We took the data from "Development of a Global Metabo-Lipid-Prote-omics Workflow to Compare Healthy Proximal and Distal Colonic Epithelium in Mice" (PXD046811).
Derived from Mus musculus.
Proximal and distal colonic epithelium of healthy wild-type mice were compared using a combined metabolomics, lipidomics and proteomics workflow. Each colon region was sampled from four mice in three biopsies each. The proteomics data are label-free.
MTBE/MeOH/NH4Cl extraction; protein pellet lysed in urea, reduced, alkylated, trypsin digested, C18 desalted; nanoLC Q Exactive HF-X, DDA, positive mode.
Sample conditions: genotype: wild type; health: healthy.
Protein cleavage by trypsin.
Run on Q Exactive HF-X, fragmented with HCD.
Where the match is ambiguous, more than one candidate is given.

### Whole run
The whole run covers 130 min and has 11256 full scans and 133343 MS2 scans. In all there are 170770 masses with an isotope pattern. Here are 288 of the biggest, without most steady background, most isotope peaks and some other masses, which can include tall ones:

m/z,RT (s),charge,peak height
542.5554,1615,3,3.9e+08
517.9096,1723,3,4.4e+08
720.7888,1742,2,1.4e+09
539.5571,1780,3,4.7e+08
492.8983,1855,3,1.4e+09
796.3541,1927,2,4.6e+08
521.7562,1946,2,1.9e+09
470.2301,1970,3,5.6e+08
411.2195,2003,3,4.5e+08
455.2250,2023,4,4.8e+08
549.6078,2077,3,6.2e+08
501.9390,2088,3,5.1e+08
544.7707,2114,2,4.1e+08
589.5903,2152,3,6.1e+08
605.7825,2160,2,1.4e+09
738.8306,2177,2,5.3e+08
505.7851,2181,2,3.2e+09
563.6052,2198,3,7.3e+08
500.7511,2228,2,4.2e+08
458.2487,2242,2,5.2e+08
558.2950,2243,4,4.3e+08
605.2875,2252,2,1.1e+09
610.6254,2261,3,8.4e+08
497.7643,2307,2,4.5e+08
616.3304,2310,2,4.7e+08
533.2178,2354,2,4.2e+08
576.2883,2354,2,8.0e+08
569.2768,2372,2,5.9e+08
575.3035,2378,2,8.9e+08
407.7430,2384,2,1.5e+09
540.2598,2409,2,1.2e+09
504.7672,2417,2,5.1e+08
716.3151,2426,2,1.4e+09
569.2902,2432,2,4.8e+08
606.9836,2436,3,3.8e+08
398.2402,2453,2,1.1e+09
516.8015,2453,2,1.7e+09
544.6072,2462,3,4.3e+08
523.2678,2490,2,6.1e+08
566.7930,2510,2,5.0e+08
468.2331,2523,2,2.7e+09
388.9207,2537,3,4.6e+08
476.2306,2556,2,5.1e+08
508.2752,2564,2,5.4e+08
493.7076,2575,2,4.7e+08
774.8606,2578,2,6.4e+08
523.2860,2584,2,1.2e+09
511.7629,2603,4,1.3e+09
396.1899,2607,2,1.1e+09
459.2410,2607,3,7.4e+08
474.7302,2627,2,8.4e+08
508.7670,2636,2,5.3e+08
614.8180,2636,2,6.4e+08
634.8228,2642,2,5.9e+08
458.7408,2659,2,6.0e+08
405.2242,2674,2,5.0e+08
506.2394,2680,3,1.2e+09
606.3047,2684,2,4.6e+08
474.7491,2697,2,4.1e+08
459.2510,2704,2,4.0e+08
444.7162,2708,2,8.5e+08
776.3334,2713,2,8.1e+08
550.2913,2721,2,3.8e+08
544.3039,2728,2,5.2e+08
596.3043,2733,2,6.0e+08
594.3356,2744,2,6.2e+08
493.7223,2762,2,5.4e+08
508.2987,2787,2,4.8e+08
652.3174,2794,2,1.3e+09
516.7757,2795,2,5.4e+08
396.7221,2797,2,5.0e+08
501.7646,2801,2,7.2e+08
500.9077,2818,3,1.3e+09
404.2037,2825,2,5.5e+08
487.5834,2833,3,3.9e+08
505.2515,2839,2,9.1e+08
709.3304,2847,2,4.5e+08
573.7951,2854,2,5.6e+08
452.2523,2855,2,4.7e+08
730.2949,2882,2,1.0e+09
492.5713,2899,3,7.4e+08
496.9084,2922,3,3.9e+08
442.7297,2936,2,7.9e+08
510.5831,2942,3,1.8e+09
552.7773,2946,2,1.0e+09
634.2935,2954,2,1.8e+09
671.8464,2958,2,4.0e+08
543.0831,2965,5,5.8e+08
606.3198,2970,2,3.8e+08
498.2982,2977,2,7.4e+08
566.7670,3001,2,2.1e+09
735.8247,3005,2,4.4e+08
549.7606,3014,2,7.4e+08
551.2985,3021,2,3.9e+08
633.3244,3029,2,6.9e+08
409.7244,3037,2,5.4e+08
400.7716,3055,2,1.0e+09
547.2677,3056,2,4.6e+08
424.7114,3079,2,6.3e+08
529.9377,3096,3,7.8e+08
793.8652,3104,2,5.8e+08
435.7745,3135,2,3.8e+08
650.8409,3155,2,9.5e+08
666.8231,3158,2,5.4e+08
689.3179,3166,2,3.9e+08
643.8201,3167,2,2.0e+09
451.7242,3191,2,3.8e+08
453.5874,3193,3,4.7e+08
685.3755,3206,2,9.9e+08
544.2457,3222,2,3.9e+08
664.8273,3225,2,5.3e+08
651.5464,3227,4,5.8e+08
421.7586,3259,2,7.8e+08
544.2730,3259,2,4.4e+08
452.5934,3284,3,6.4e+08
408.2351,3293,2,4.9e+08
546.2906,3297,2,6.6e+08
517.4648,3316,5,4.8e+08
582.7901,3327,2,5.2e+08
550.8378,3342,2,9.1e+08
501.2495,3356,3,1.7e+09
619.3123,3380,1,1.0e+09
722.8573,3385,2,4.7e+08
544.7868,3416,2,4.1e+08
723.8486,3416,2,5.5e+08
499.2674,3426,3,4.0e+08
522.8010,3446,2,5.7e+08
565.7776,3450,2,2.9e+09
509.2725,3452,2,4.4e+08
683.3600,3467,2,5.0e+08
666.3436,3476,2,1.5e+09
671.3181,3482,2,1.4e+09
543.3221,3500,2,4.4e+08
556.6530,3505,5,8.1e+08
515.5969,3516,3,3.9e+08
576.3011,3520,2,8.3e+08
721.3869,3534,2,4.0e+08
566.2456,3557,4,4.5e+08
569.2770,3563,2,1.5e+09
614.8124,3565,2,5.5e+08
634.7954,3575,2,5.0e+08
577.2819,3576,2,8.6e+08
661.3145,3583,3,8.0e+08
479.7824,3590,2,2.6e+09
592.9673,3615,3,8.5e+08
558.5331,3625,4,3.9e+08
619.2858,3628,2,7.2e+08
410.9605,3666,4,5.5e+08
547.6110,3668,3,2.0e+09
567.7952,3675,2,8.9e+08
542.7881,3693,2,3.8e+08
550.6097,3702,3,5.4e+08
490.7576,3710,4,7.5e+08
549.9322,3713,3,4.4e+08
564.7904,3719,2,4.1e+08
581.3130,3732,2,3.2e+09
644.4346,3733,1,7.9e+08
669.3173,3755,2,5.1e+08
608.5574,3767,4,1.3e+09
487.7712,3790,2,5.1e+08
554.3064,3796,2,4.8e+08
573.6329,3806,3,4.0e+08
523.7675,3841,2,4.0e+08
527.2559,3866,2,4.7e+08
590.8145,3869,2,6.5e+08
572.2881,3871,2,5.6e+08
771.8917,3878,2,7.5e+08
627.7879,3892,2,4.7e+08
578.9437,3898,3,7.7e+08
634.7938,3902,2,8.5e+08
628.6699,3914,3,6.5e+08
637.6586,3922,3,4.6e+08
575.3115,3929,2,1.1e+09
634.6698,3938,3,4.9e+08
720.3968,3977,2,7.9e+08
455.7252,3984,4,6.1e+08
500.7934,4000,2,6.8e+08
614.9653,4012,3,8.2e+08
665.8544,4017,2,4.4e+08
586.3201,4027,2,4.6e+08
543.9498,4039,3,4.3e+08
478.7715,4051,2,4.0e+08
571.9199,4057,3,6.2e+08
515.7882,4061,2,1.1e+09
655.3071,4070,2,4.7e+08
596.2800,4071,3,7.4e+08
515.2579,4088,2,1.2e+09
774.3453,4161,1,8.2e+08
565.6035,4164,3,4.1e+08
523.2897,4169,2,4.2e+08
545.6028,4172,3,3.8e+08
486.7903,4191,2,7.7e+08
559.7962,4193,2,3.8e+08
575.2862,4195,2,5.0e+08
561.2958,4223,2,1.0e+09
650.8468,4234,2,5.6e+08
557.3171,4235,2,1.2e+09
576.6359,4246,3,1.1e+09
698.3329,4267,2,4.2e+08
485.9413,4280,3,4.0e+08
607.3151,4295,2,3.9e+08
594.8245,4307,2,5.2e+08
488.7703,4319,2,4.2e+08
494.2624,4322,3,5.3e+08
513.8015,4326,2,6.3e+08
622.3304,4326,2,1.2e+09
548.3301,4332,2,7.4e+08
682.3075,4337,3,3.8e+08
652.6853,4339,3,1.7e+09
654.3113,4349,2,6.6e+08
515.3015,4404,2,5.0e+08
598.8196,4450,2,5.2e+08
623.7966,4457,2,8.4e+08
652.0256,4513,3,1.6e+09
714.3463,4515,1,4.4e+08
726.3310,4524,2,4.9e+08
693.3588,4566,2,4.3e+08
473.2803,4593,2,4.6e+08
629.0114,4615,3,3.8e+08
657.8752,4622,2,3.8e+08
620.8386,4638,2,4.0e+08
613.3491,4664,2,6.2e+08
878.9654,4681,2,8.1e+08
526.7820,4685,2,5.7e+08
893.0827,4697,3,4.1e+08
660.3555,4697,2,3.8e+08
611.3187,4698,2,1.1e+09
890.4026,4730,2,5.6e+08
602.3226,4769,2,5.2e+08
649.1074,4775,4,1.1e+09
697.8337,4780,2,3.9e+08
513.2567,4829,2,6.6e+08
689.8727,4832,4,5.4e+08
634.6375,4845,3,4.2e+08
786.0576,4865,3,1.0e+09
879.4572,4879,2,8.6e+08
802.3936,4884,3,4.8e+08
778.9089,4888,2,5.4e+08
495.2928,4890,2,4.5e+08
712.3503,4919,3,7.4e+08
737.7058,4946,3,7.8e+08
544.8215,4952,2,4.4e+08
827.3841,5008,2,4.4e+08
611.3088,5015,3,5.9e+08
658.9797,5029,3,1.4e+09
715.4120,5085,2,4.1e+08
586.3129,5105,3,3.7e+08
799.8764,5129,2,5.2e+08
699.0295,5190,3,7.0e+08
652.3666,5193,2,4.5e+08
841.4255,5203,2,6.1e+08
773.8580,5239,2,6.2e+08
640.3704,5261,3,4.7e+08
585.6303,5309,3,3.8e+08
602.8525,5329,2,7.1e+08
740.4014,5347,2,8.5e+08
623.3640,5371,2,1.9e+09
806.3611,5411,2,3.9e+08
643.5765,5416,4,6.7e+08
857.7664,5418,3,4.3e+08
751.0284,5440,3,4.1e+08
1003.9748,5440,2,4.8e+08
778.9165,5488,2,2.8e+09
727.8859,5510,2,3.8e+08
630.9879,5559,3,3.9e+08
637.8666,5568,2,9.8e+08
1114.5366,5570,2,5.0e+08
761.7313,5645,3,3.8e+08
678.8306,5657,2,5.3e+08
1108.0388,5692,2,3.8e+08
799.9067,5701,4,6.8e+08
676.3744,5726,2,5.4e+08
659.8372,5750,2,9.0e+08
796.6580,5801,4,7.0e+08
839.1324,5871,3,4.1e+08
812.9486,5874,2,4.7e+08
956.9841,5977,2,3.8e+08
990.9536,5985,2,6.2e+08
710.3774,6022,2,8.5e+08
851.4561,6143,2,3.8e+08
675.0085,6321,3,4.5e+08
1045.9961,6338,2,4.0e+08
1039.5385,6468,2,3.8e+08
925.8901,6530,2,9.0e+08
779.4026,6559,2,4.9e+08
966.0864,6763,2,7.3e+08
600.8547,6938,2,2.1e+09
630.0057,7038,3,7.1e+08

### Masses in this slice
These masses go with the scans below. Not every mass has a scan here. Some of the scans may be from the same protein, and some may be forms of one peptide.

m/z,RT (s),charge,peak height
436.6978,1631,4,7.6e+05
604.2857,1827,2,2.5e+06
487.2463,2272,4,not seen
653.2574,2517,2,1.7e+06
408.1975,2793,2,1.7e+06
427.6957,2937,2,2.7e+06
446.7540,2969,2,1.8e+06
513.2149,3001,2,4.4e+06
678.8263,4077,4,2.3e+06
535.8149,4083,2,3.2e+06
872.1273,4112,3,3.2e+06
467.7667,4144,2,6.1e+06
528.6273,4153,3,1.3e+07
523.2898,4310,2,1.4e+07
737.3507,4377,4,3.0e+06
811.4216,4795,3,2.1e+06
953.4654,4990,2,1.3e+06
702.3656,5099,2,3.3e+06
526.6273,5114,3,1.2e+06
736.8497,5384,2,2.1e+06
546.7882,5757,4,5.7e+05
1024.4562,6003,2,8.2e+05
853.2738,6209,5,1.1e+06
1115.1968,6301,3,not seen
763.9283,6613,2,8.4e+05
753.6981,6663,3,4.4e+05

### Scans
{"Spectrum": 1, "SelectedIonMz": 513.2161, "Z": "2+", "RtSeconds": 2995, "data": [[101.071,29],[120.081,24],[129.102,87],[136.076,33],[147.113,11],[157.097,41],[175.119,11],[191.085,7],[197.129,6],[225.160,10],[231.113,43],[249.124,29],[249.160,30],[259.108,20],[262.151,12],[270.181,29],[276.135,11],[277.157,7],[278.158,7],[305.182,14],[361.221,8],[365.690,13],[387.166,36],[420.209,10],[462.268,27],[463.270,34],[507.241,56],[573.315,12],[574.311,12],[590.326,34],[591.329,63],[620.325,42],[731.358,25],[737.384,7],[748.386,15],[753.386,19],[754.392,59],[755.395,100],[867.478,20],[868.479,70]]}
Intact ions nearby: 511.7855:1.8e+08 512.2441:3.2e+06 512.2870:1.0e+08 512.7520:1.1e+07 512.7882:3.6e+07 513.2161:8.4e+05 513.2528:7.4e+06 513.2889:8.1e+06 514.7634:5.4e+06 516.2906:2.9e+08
Putative peptide: SMMSPMADR [tentative]
Assignments:
- 175.119: y1
- 191.085: a2
Another precursor seems to contribute: EFQLSDSAK, 2+, precursor 512.75. Ions: y1 147.113, y3 305.182, y4 420.209, y5 507.241, y6 620.325, y7 748.386

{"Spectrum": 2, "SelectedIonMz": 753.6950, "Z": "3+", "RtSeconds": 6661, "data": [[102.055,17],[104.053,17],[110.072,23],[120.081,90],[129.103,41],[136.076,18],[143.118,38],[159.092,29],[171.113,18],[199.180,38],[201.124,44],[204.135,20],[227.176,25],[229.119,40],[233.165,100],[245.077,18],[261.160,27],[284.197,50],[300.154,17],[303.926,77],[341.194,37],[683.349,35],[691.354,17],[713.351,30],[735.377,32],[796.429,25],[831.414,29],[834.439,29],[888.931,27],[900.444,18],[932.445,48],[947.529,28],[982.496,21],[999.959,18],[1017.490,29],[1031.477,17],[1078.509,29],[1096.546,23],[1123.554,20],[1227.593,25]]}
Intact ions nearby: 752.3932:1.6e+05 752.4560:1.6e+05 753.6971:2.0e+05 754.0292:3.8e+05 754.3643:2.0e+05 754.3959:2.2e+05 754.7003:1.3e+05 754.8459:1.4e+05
Putative peptide: IFGEDEVELMNWLNEVHGK [firm]
Assignments:
- 102.055: imm E
- 104.053: imm M
- 110.072: imm H
- 120.081: imm F
- 129.103: y1-18
- 159.092: imm W
- 201.124: internal-EV-28
- 204.135: y2
- 229.119: internal-EV
- 233.165: a2
- 245.077: internal-ED
- 261.160: b2
- 341.194: y3
- 683.349: y6
- 735.377: y12(2+)
- 796.429: y7
- 982.496: y8
- 999.959: y17(2+)
- 1096.546: y9
- 1227.593: y10

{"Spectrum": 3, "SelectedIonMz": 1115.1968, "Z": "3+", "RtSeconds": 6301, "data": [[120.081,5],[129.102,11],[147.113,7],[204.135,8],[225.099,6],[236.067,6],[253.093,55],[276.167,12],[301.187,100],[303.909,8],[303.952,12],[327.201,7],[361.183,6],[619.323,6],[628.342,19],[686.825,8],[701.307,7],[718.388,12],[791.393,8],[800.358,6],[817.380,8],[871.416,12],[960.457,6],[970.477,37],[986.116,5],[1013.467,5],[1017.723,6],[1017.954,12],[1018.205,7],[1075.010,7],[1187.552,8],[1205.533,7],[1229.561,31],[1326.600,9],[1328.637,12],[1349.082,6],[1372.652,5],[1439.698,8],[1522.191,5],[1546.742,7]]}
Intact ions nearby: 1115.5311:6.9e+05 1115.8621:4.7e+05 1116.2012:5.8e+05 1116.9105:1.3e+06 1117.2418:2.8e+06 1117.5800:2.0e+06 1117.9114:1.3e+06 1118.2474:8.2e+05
Putative peptide: DHPFGFVAVPTKNPDGTMNLMNWEC[+57.0215]AIPGK [good]
Assignments:
- 120.081: imm F
- 129.102: y1-18
- 147.113: y1
- 204.135: y2
- 225.099: a2
- 253.093: b2
- 301.187: y3
- 327.201: internal-PTK
- 619.323: internal-PFGFVA
- 701.307: b6
- 800.358: b7
- 871.416: b8
- 960.457: y8
- 970.477: b9
- 1013.467: b19(2+)
- 1187.552: y21(2+)
- 1205.533: y10
- 1522.191: b27(2+)

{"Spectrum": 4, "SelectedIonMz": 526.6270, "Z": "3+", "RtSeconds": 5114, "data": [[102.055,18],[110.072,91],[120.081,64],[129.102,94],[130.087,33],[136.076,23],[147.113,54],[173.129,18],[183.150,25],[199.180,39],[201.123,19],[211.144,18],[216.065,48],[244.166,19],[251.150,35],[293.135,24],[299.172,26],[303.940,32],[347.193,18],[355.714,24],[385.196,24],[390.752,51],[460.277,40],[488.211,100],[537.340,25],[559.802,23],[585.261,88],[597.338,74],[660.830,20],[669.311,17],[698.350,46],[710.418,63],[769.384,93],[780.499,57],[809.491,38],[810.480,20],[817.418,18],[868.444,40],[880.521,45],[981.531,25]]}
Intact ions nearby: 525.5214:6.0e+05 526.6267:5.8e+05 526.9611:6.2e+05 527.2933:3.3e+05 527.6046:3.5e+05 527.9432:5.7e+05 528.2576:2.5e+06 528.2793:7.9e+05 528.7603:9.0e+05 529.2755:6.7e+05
Putative peptide: DRTDPLAVLHLAEK [firm]
Assignments:
- 102.055: imm E
- 110.072: imm H
- 129.102: y1-18
- 130.087: y1-17
- 147.113: y1
- 183.150: internal-PL-28
- 211.144: internal-PL
- 251.150: internal-LH
- 293.135: b5(2+)
- 299.172: y5(2+)
- 347.193: y3
- 355.714: y6(2+)
- 385.196: b7(2+)
- 460.277: y4
- 488.211: b4
- 559.802: b10(2+)
- 585.261: b5
- 597.338: y5
- 698.350: b6
- 710.418: y6
- 769.384: b7
- 809.491: y7
- 868.444: b8
- 880.521: y8
- 981.531: b9

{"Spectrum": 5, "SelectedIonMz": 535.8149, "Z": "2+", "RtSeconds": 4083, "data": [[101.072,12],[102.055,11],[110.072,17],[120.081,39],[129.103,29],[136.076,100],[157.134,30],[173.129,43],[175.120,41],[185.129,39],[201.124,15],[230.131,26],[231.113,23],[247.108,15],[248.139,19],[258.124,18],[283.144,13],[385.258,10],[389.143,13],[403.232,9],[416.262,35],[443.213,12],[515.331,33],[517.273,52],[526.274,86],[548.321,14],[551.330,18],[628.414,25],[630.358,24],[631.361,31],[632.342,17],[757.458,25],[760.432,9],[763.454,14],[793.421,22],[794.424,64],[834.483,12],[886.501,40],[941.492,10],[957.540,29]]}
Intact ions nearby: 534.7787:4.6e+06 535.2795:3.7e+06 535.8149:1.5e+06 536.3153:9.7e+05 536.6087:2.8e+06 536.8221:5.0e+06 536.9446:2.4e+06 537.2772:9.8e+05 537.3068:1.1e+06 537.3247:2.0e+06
Putative peptide: IAEELVAVAR [firm]
Assignments:
- 102.055: imm E
- 157.134: a2
- 175.120: y1
- 185.129: b2
- 416.262: y4
- 443.213: b4
- 515.331: y5
- 628.414: y6
- 757.458: y7
- 886.501: y8
- 957.540: y9
Another precursor seems to contribute: QFYINVER, 2+, precursor 534.78. Ions: y3 403.232, y4 517.273, y5 630.358, y6 793.421

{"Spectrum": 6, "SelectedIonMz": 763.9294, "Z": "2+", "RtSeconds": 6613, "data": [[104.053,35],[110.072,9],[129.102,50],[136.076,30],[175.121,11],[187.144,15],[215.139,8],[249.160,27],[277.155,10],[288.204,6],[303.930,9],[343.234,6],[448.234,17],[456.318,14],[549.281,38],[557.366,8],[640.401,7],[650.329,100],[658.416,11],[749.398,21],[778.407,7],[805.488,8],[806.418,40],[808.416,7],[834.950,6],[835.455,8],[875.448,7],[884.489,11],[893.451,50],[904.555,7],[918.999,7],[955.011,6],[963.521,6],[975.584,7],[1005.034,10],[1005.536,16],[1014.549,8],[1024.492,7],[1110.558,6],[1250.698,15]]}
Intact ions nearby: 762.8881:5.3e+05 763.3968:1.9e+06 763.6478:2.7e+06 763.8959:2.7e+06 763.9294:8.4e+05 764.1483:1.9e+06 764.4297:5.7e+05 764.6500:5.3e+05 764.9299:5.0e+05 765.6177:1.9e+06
Putative peptide: YLSSTAVVVAEFLK [good]
Assignments:
- 129.102: y1-18
- 136.076: imm Y
- 249.160: a2
- 277.155: b2
- 805.488: y7
- 904.555: y8
- 975.584: y9
- 1250.698: y12
Another precursor seems to contribute: TLKLTTPTYGDLNHLVSATMSGVTTC[+57.0215]LR, 4+, precursor 763.40. Ions: y1 175.121, b2 215.139, y2 288.204, b3 343.234, y3 448.234, b4 456.318, y4 549.281, b5 557.366, y5 650.329, b6 658.416, y6 749.398, y7 806.418, y8 893.451, y9 1024.492

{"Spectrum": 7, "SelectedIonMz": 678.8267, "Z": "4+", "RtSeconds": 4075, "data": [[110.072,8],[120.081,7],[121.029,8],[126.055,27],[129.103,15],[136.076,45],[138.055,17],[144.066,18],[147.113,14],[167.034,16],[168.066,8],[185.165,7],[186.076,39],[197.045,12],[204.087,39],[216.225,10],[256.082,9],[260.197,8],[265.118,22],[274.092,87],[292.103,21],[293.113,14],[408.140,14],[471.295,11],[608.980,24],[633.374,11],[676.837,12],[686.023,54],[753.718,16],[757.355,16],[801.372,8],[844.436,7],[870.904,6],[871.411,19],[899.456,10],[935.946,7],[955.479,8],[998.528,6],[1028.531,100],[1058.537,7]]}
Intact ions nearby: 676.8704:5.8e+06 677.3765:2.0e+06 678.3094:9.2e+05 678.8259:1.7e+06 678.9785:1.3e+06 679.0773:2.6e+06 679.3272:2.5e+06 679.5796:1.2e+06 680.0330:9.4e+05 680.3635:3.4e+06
Putative peptide: none found

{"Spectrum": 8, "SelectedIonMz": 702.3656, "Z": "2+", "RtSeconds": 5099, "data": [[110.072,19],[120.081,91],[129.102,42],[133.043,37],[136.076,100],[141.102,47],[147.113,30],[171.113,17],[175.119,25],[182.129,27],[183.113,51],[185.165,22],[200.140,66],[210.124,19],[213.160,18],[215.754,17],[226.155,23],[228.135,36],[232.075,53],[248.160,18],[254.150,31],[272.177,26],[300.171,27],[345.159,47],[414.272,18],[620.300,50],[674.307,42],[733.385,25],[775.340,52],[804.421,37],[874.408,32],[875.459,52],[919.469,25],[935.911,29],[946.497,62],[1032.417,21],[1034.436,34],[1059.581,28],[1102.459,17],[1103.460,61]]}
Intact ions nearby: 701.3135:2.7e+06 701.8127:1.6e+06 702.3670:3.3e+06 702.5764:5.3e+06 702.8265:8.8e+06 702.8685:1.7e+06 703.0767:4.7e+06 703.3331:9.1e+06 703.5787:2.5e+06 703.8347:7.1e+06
Putative peptide: AC[+57.0215]LLAAALGTTGER [good]
Assignments:
- 133.043: imm C(cam)
- 175.119: y1
- 232.075: b2
- 345.159: b3
- 620.300: y6
- 733.385: y7
- 804.421: y8
- 875.459: y9
- 946.497: y10
- 1059.581: y11

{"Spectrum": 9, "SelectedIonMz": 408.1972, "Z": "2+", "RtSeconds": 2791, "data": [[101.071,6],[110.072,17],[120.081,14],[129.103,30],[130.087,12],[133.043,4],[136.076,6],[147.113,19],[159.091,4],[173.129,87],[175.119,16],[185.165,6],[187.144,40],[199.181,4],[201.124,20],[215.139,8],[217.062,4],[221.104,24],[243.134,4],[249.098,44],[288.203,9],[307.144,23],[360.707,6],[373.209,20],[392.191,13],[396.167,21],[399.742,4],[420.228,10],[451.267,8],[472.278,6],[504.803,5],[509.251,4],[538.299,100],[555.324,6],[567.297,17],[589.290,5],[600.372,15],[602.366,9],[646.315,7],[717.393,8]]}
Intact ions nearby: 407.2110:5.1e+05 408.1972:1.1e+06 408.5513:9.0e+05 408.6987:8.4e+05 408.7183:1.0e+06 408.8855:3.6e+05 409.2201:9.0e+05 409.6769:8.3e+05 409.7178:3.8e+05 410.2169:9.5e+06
Putative peptide: NGSHLC[+57.0215]K [good]
Assignments:
- 110.072: imm H
- 129.103: y1-18
- 130.087: y1-17
- 133.043: imm C(cam)
- 147.113: y1
- 307.144: y2
- 396.167: b4
- 420.228: y3
- 509.251: b5

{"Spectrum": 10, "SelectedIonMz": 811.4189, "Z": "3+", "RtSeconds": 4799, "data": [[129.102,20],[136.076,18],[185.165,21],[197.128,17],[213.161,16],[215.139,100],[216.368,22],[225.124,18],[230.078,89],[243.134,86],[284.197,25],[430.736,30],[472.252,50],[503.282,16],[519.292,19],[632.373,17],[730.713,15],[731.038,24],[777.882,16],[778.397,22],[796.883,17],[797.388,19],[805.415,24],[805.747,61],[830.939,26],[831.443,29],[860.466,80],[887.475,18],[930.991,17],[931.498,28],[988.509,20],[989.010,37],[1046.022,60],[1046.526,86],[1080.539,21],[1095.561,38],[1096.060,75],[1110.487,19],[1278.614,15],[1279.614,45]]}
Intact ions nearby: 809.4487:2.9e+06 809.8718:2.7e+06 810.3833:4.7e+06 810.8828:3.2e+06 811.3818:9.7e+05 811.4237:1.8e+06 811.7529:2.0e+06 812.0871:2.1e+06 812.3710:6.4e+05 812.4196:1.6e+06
Putative peptide: ELVDDSITNVKKDDPMLLSSGR [good]
Assignments:
- 185.165: internal-LV-28
- 213.161: internal-LV
- 215.139: a2
- 225.124: b2-18
- 243.134: b2
- 430.736: y8(2+)
- 519.292: y5
- 632.373: y6
- 730.713: y20(3+)
- 777.882: b14-18(2+)
- 805.415: prec-18(3+)
- 805.747: prec-17(3+)
- 830.939: y15(2+)
- 831.443: y15(2+) isotope
- 860.466: y8
- 887.475: y16(2+)
- 930.991: y17(2+)
- 931.498: y17(2+) isotope
- 988.509: y18(2+)
- 989.010: y18(2+) isotope
- 1046.022: y19(2+)
- 1046.526: y19(2+) isotope
- 1095.561: y20(2+)
- 1096.060: y20(2+) isotope

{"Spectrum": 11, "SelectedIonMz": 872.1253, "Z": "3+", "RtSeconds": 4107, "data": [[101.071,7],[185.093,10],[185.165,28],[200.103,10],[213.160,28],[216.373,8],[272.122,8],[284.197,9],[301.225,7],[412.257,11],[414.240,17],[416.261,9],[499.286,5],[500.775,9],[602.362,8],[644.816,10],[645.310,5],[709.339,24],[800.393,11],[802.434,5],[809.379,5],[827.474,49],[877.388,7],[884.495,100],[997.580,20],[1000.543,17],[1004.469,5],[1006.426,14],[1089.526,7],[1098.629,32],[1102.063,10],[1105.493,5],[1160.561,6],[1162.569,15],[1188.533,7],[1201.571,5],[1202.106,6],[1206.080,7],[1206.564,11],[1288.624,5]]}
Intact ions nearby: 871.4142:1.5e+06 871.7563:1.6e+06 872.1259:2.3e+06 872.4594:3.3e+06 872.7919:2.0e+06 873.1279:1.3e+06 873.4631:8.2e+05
Putative peptide: VIAQPENHAEAQEVTIGPQSVAVAR [firm]
Assignments:
- 101.071: imm Q
- 185.165: a2
- 200.103: internal-AQ
- 213.160: b2
- 272.122: internal-AEA
- 284.197: b3
- 412.257: b4
- 414.240: y8(2+)
- 416.261: y4
- 602.362: y6
- 644.816: b12(2+)
- 709.339: b13(2+)
- 800.393: b15-18(2+)
- 827.474: y8
- 884.495: y9
- 997.580: y10
- 1089.526: b10
- 1098.629: y11
- 1102.063: y21(2+)
- 1160.561: b11
- 1288.624: b12

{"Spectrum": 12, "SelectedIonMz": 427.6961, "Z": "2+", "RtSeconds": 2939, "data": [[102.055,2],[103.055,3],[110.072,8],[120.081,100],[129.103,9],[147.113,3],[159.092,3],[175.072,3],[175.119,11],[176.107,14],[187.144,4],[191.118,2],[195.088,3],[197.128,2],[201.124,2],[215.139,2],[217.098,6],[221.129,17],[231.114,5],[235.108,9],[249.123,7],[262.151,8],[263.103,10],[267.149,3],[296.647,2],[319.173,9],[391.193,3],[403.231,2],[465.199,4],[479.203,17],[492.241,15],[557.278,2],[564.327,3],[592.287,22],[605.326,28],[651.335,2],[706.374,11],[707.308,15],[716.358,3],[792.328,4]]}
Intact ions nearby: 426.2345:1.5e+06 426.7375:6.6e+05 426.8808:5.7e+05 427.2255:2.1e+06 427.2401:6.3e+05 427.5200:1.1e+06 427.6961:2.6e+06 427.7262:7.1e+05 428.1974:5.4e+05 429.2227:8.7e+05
Putative peptide: FDLC[+57.0215]GSR [firm]
Assignments:
- 120.081: imm F
- 175.119: y1
- 235.108: a2
- 262.151: y2
- 263.103: b2
- 296.647: y5(2+)
- 319.173: y3
- 479.203: y4
- 592.287: y5
- 707.308: y6

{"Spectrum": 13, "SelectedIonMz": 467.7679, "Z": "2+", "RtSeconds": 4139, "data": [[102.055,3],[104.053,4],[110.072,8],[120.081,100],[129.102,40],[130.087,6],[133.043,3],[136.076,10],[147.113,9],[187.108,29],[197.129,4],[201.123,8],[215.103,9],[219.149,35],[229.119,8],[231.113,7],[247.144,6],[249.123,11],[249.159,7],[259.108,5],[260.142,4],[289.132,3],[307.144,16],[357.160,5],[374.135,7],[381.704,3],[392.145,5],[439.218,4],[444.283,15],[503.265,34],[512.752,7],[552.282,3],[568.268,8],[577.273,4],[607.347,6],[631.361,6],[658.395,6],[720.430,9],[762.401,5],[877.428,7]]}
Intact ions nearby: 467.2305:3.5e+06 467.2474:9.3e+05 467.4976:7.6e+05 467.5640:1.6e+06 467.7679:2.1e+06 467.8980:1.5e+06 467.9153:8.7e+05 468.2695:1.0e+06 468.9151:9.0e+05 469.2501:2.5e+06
Putative peptide: DVLYPSLK [firm]
Assignments:
- 129.102: y1-18
- 130.087: y1-17
- 136.076: imm Y
- 147.113: y1
- 187.108: a2
- 215.103: b2
- 444.283: y4
- 607.347: y5
- 720.430: y6
Another precursor seems to contribute: FVEFDMKPVC[+57.0215]K, 3+, precursor 467.23. Ions: b2 247.144, y2 307.144, y4 503.265, y5 631.361, y6 762.401, y7 877.428

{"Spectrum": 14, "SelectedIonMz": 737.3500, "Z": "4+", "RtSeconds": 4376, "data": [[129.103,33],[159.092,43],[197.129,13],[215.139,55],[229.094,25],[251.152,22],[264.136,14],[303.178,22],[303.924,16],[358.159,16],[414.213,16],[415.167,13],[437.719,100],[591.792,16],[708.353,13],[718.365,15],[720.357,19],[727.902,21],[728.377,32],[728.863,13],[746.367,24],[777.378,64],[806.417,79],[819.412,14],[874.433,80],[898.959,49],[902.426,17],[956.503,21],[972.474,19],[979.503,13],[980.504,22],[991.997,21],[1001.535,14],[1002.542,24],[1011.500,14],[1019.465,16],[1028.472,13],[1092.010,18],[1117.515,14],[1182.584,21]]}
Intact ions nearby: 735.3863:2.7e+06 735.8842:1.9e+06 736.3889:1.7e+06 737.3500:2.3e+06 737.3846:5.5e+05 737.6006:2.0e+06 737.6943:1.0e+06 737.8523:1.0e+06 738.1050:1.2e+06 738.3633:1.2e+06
Putative peptide: EITEKYPEWLQSHQDSTPPEQFEK [tentative]
Assignments:
- 129.103: y1-18
- 159.092: imm W
- 215.139: a2
- 437.719: y7(2+)
- 746.367: b6-18
- 777.378: y6
- 874.433: y7
- 972.474: b8-18
- 1028.472: b17-17(2+)
- 1092.010: y18(2+)

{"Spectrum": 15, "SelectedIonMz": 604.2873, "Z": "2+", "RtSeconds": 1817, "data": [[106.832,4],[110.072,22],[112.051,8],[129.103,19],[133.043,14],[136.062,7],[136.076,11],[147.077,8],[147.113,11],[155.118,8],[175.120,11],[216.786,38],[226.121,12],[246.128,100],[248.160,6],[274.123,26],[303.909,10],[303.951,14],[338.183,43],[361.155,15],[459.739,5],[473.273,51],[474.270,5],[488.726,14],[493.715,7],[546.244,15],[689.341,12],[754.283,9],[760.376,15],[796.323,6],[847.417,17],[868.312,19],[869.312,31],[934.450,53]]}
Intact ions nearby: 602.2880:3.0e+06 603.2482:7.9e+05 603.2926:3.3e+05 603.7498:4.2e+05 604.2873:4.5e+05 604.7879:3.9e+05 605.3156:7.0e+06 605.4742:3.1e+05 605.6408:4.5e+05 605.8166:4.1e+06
Putative peptide: C[+57.0215]LSSATDPQTK [firm]
Assignments:
- 129.103: y1-18
- 133.043: a1
- 147.113: y1
- 226.121: internal-PQ
- 246.128: a2
- 248.160: y2
- 274.123: b2
- 361.155: b3
- 473.273: y4
- 689.341: y6
- 847.417: y8
- 934.450: y9

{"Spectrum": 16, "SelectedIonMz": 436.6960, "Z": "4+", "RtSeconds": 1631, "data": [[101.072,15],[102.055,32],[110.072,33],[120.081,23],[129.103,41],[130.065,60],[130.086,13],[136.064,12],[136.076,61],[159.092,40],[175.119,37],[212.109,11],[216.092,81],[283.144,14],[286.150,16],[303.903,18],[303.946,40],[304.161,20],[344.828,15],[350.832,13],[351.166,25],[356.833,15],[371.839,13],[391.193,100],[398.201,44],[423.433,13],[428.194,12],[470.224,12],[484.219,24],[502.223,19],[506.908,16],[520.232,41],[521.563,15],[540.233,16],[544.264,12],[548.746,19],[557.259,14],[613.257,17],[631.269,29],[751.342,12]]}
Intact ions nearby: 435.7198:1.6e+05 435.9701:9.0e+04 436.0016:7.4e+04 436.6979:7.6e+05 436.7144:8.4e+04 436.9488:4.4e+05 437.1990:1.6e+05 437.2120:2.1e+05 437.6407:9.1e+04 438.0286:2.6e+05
Putative peptide: ERHDKDWEQESER [firm]
Assignments:
- 101.072: imm Q
- 102.055: a1
- 110.072: imm H
- 159.092: imm W
- 175.119: y1
- 212.109: b3(2+)
- 286.150: b2
- 304.161: y2
- 391.193: y3
- 484.219: b7(2+)
- 502.223: y4-18
- 520.232: y4
- 540.233: b8-17(2+)
- 548.746: b8(2+)
- 631.269: y5-17

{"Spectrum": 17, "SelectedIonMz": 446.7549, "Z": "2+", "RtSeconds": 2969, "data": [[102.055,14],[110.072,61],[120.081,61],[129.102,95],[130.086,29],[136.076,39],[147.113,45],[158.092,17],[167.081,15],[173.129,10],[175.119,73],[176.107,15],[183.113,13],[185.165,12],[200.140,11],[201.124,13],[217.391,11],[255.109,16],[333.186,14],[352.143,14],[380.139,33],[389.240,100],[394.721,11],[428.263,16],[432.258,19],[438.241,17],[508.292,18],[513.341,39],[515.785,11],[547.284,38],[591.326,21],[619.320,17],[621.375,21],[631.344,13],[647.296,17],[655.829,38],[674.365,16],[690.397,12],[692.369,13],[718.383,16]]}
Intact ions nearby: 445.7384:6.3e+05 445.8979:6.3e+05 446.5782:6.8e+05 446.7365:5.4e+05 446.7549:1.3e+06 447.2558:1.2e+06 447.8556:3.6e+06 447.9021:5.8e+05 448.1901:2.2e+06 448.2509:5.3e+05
Putative peptide: DRLSFVR [firm]
Assignments:
- 120.081: imm F
- 158.092: y1-17
- 175.119: y1
- 255.109: b2-17
- 389.240: y6(2+)
- 438.241: prec-17(2+)
- 508.292: y4
- 591.326: a5
- 619.320: b5
- 621.375: y5
- 690.397: a6
- 718.383: b6

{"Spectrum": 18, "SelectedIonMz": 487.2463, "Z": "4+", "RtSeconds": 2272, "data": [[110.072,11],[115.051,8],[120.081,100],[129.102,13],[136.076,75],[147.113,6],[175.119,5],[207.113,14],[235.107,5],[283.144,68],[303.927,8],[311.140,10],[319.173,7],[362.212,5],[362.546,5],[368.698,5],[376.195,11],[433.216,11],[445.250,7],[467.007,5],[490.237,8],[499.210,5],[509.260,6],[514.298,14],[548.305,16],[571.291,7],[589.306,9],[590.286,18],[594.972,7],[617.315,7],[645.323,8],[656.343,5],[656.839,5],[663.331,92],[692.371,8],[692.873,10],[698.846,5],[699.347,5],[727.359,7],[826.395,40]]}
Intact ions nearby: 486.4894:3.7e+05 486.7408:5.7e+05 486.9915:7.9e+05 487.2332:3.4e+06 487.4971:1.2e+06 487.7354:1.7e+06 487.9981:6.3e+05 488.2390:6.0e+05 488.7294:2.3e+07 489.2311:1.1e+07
Putative peptide: YASVHVHTNASHQPELR [good]
Assignments:
- 110.072: imm H
- 136.076: imm Y
- 175.119: y1
- 207.113: a2
- 235.107: b2
- 509.260: y13(3+)
- 514.298: y4
- 571.291: y15(3+)
- 594.972: y16(3+)
- 645.323: y11(2+)

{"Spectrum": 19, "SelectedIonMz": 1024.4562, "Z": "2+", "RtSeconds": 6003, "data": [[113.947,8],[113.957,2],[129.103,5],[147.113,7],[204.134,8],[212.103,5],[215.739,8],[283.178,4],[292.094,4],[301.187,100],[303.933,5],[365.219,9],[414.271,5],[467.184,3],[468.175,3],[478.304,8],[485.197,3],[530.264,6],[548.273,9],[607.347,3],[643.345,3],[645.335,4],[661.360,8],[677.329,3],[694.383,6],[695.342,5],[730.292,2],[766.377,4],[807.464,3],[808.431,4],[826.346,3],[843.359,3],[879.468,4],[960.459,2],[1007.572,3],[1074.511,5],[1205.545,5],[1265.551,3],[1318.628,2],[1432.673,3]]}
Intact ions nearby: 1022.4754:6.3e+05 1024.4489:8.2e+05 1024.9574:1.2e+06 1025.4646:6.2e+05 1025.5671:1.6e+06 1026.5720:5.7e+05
Relative to scan 3, the neutral mass is about 1295.67 Da lighter. Recurring here: scan 3's y1, y2, y3, y8 and y10.
Putative peptide: NPDGTMNLMNWEC[+57.0215]AIPGK [firm]
Assignments:
- 129.103: y1-18
- 147.113: y1
- 204.134: y2
- 212.103: b2
- 283.178: y3-18
- 301.187: y3
- 414.271: y4
- 467.184: b5-18
- 468.175: b5-17
- 485.197: b5
- 645.335: y6
- 826.346: b8-17
- 843.359: b8
- 960.459: y8
- 1074.511: y9
- 1205.545: y10
- 1318.628: y11
- 1432.673: y12

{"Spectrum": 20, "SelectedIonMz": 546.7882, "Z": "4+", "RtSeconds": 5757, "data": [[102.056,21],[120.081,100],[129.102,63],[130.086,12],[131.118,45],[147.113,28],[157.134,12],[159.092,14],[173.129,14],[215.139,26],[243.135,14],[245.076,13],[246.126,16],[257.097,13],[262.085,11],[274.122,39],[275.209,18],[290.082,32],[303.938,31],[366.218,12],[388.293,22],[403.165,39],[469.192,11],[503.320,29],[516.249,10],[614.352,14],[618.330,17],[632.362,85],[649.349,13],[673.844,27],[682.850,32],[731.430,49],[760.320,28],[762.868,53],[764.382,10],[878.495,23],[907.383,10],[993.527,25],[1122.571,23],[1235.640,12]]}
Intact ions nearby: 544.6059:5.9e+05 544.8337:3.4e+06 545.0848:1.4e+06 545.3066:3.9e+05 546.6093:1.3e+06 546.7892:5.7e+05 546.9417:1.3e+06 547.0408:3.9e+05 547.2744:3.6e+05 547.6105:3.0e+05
Putative peptide: no peptide assigned
Seems to contain ions of: LC[+57.0215]ELEDFVEDLKK, 3+, precursor 546.61. Ions: y1 147.113, b2 274.122, y2 275.209, y3 388.293, b3 403.165, y4 503.320, b4 516.249, y5 632.362, y6 731.430, b6 760.320, y7 878.495, b7 907.383, y8 993.527, y9 1122.571

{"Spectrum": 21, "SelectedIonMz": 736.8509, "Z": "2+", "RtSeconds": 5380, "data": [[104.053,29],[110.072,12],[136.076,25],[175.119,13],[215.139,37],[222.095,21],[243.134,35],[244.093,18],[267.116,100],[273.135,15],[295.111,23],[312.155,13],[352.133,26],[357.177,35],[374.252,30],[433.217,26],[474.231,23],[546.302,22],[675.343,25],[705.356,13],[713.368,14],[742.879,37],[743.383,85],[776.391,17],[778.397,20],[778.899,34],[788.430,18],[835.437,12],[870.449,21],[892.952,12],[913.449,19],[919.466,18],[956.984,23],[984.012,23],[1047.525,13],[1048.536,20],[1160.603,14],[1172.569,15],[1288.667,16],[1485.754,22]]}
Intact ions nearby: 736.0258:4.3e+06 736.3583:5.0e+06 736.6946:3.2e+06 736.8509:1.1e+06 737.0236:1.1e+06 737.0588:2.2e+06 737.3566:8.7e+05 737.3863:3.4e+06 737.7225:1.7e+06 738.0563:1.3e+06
Putative peptide: NWGEGWGLVPSDR [good]
Assignments:
- 175.119: y1
- 273.135: a2
- 474.231: y4
- 1172.569: y11
Another precursor seems to contribute: IENISNLHQLQMLELGSNR, 3+, precursor 737.05. Ions: b2 243.134, b3 357.177, y4 433.217, y5 546.302, y6 675.343, y7 788.430, y8 919.466, y9 1047.525, y10 1160.603, y11 1288.667

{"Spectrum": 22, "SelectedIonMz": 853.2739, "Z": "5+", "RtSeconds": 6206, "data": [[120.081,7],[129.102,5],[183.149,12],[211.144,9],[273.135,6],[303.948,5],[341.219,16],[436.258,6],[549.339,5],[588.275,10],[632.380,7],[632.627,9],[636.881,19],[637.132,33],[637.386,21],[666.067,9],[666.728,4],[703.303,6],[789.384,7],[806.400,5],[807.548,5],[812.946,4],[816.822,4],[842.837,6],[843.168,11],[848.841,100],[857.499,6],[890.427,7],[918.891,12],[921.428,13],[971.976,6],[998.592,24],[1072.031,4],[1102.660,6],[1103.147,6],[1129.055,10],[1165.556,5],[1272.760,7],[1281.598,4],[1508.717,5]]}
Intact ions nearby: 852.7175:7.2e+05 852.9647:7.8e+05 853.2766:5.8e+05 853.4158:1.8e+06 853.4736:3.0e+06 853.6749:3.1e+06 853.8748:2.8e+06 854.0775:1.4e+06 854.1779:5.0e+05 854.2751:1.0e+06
Putative peptide: LSSSFGNLDPFGTGQPLPPLQIPQQSAQHSIVLPLKKPPK [tentative]
Assignments:
- 120.081: imm F
- 129.102: y1-18
- 183.149: internal-PL-28
- 211.144: internal-PL
- 341.219: y3
- 436.258: internal-QPLP
- 549.339: internal-PPLQI
- 666.067: y18(3+)
- 789.384: b8-17
- 806.400: b8
- 807.548: y7
- 848.841: y23(3+)
- 918.891: y25(3+)
- 921.428: b9
- 998.592: y18(2+)
- 1165.556: b11
- 1272.760: y23(2+)
- 1508.717: b15

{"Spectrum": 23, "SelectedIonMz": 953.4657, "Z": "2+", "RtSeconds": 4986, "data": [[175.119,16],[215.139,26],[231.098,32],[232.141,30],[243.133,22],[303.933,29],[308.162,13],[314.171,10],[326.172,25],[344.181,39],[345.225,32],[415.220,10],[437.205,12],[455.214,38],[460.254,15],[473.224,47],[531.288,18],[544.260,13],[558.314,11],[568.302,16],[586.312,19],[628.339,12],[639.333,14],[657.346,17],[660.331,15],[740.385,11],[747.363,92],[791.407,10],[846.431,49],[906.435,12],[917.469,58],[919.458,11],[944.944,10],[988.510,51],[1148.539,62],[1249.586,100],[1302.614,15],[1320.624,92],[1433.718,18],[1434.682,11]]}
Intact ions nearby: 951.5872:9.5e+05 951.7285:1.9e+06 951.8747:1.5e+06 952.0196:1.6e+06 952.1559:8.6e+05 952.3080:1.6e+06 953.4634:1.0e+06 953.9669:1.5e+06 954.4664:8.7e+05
Putative peptide: EITELATC[+57.0215]AAVSEADIGR [firm]
Assignments:
- 175.119: y1
- 215.139: a2
- 231.098: internal-TE
- 232.141: y2
- 243.133: b2
- 314.171: internal-ELA
- 326.172: b3-18
- 344.181: b3
- 345.225: y3
- 415.220: internal-TELA
- 455.214: b4-18
- 460.254: y4
- 473.224: b4
- 531.288: y5
- 558.314: a5
- 568.302: b5-18
- 586.312: b5
- 639.333: b6-18
- 657.346: b6
- 660.331: y6
- 740.385: b7-18
- 747.363: y7
- 846.431: y8
- 917.469: y9
- 944.944: prec-17(2+)
- 988.510: y10
- 1148.539: y11
- 1249.586: y12
- 1302.614: y13-18
- 1320.624: y13
- 1433.718: y14

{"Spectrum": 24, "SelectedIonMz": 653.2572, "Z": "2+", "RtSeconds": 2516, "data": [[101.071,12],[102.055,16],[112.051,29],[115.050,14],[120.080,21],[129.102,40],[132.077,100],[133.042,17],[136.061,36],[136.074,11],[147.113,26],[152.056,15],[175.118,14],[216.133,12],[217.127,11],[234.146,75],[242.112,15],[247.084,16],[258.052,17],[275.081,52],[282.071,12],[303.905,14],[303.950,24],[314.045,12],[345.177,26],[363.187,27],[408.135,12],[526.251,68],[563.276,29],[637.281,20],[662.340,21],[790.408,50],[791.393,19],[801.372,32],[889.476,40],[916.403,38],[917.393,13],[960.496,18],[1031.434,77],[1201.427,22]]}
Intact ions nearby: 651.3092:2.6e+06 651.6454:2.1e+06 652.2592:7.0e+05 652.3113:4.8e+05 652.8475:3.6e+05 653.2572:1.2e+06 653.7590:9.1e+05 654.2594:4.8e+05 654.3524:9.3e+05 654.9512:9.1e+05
Putative peptide: NC[+57.0215]N[+0.9840]DFQYESK [firm]
Assignments:
- 101.071: imm Q
- 102.055: imm E
- 120.080: imm F
- 129.102: y1-18
- 133.042: imm C(cam)
- 136.074: imm Y
- 147.113: y1
- 216.133: y2-18
- 234.146: y2
- 247.084: a2
- 258.052: b2-17
- 275.081: b2
- 345.177: y3-18
- 363.187: y3
- 526.251: y4
- 637.281: y5-17
- 801.372: y6
- 916.403: y7
- 1031.434: y8

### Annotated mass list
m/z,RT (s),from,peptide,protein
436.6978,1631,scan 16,ERHDKDWEQESER,Phf3
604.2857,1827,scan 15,C[+57.0215]LSSATDPQTK,Sec31a
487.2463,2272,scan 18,YASVHVHTNASHQPELR,Ppm1f
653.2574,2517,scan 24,NC[+57.0215]N[+0.9840]DFQYESK,Ywhah
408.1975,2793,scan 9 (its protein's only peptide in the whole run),NGSHLC[+57.0215]K,Akap11 (rests on one peptide)
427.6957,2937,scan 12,FDLC[+57.0215]GSR,Kbtbd11
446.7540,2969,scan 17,DRLSFVR,Nectin2
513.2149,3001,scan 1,SMMSPMADR (uncertain),"Son, if the peptide is right"
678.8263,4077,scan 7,no label,-
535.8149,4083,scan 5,IAEELVAVAR,Ppm1f
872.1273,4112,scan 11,VIAQPENHAEAQEVTIGPQSVAVAR,Nectin2
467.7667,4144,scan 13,DVLYPSLK,Pex19
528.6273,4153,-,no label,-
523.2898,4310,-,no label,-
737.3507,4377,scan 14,EITEKYPEWLQSHQDSTPPEQFEK (uncertain),"Pex19, if the peptide is right"
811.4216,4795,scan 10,ELVDDSITNVKKDDPMLLSSGR,Pcmt1
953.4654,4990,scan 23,EITELATC[+57.0215]AAVSEADIGR,Son
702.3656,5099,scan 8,AC[+57.0215]LLAAALGTTGER,Kbtbd11
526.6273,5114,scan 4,DRTDPLAVLHLAEK,Elf3
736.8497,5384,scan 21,NWGEGWGLVPSDR,Amy2a5
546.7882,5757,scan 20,no label,-
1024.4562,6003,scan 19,NPDGTMNLMNWEC[+57.0215]AIPGK,Ube2i
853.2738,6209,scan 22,LSSSFGNLDPFGTGQPLPPLQIPQQSAQHSIVLPLKKPPK (uncertain),"Sec31a, if the peptide is right"
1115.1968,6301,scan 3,DHPFGFVAVPTKNPDGTMNLMNWEC[+57.0215]AIPGK,Ube2i
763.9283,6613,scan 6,YLSSTAVVVAEFLK,Slc35a3
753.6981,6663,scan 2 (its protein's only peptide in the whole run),IFGEDEVELMNWLNEVHGK,Dst (rests on one peptide)

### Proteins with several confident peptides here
- Scans 3 and 19: 2 peptides of SUMO-conjugating enzyme UBC9 (Ube2i, P63280). These scans cover residues 19-48 of its 158 residues.
- Scans 5 and 18: 2 peptides of Protein phosphatase 1F (Ppm1f, Q8CGA0). These scans cover residues 205-221 and 386-395 of its 452 residues.
- Scans 8 and 12: 2 peptides of Kelch repeat and BTB domain-containing protein 11 (Kbtbd11, Q8BNW9). These scans cover residues 300-313 and 511-517 of its 633 residues.
- Scans 11 and 17: 2 peptides of Nectin-2 (Nectin2, P32507). These scans cover residues 96-102 and 149-173 of its 530 residues.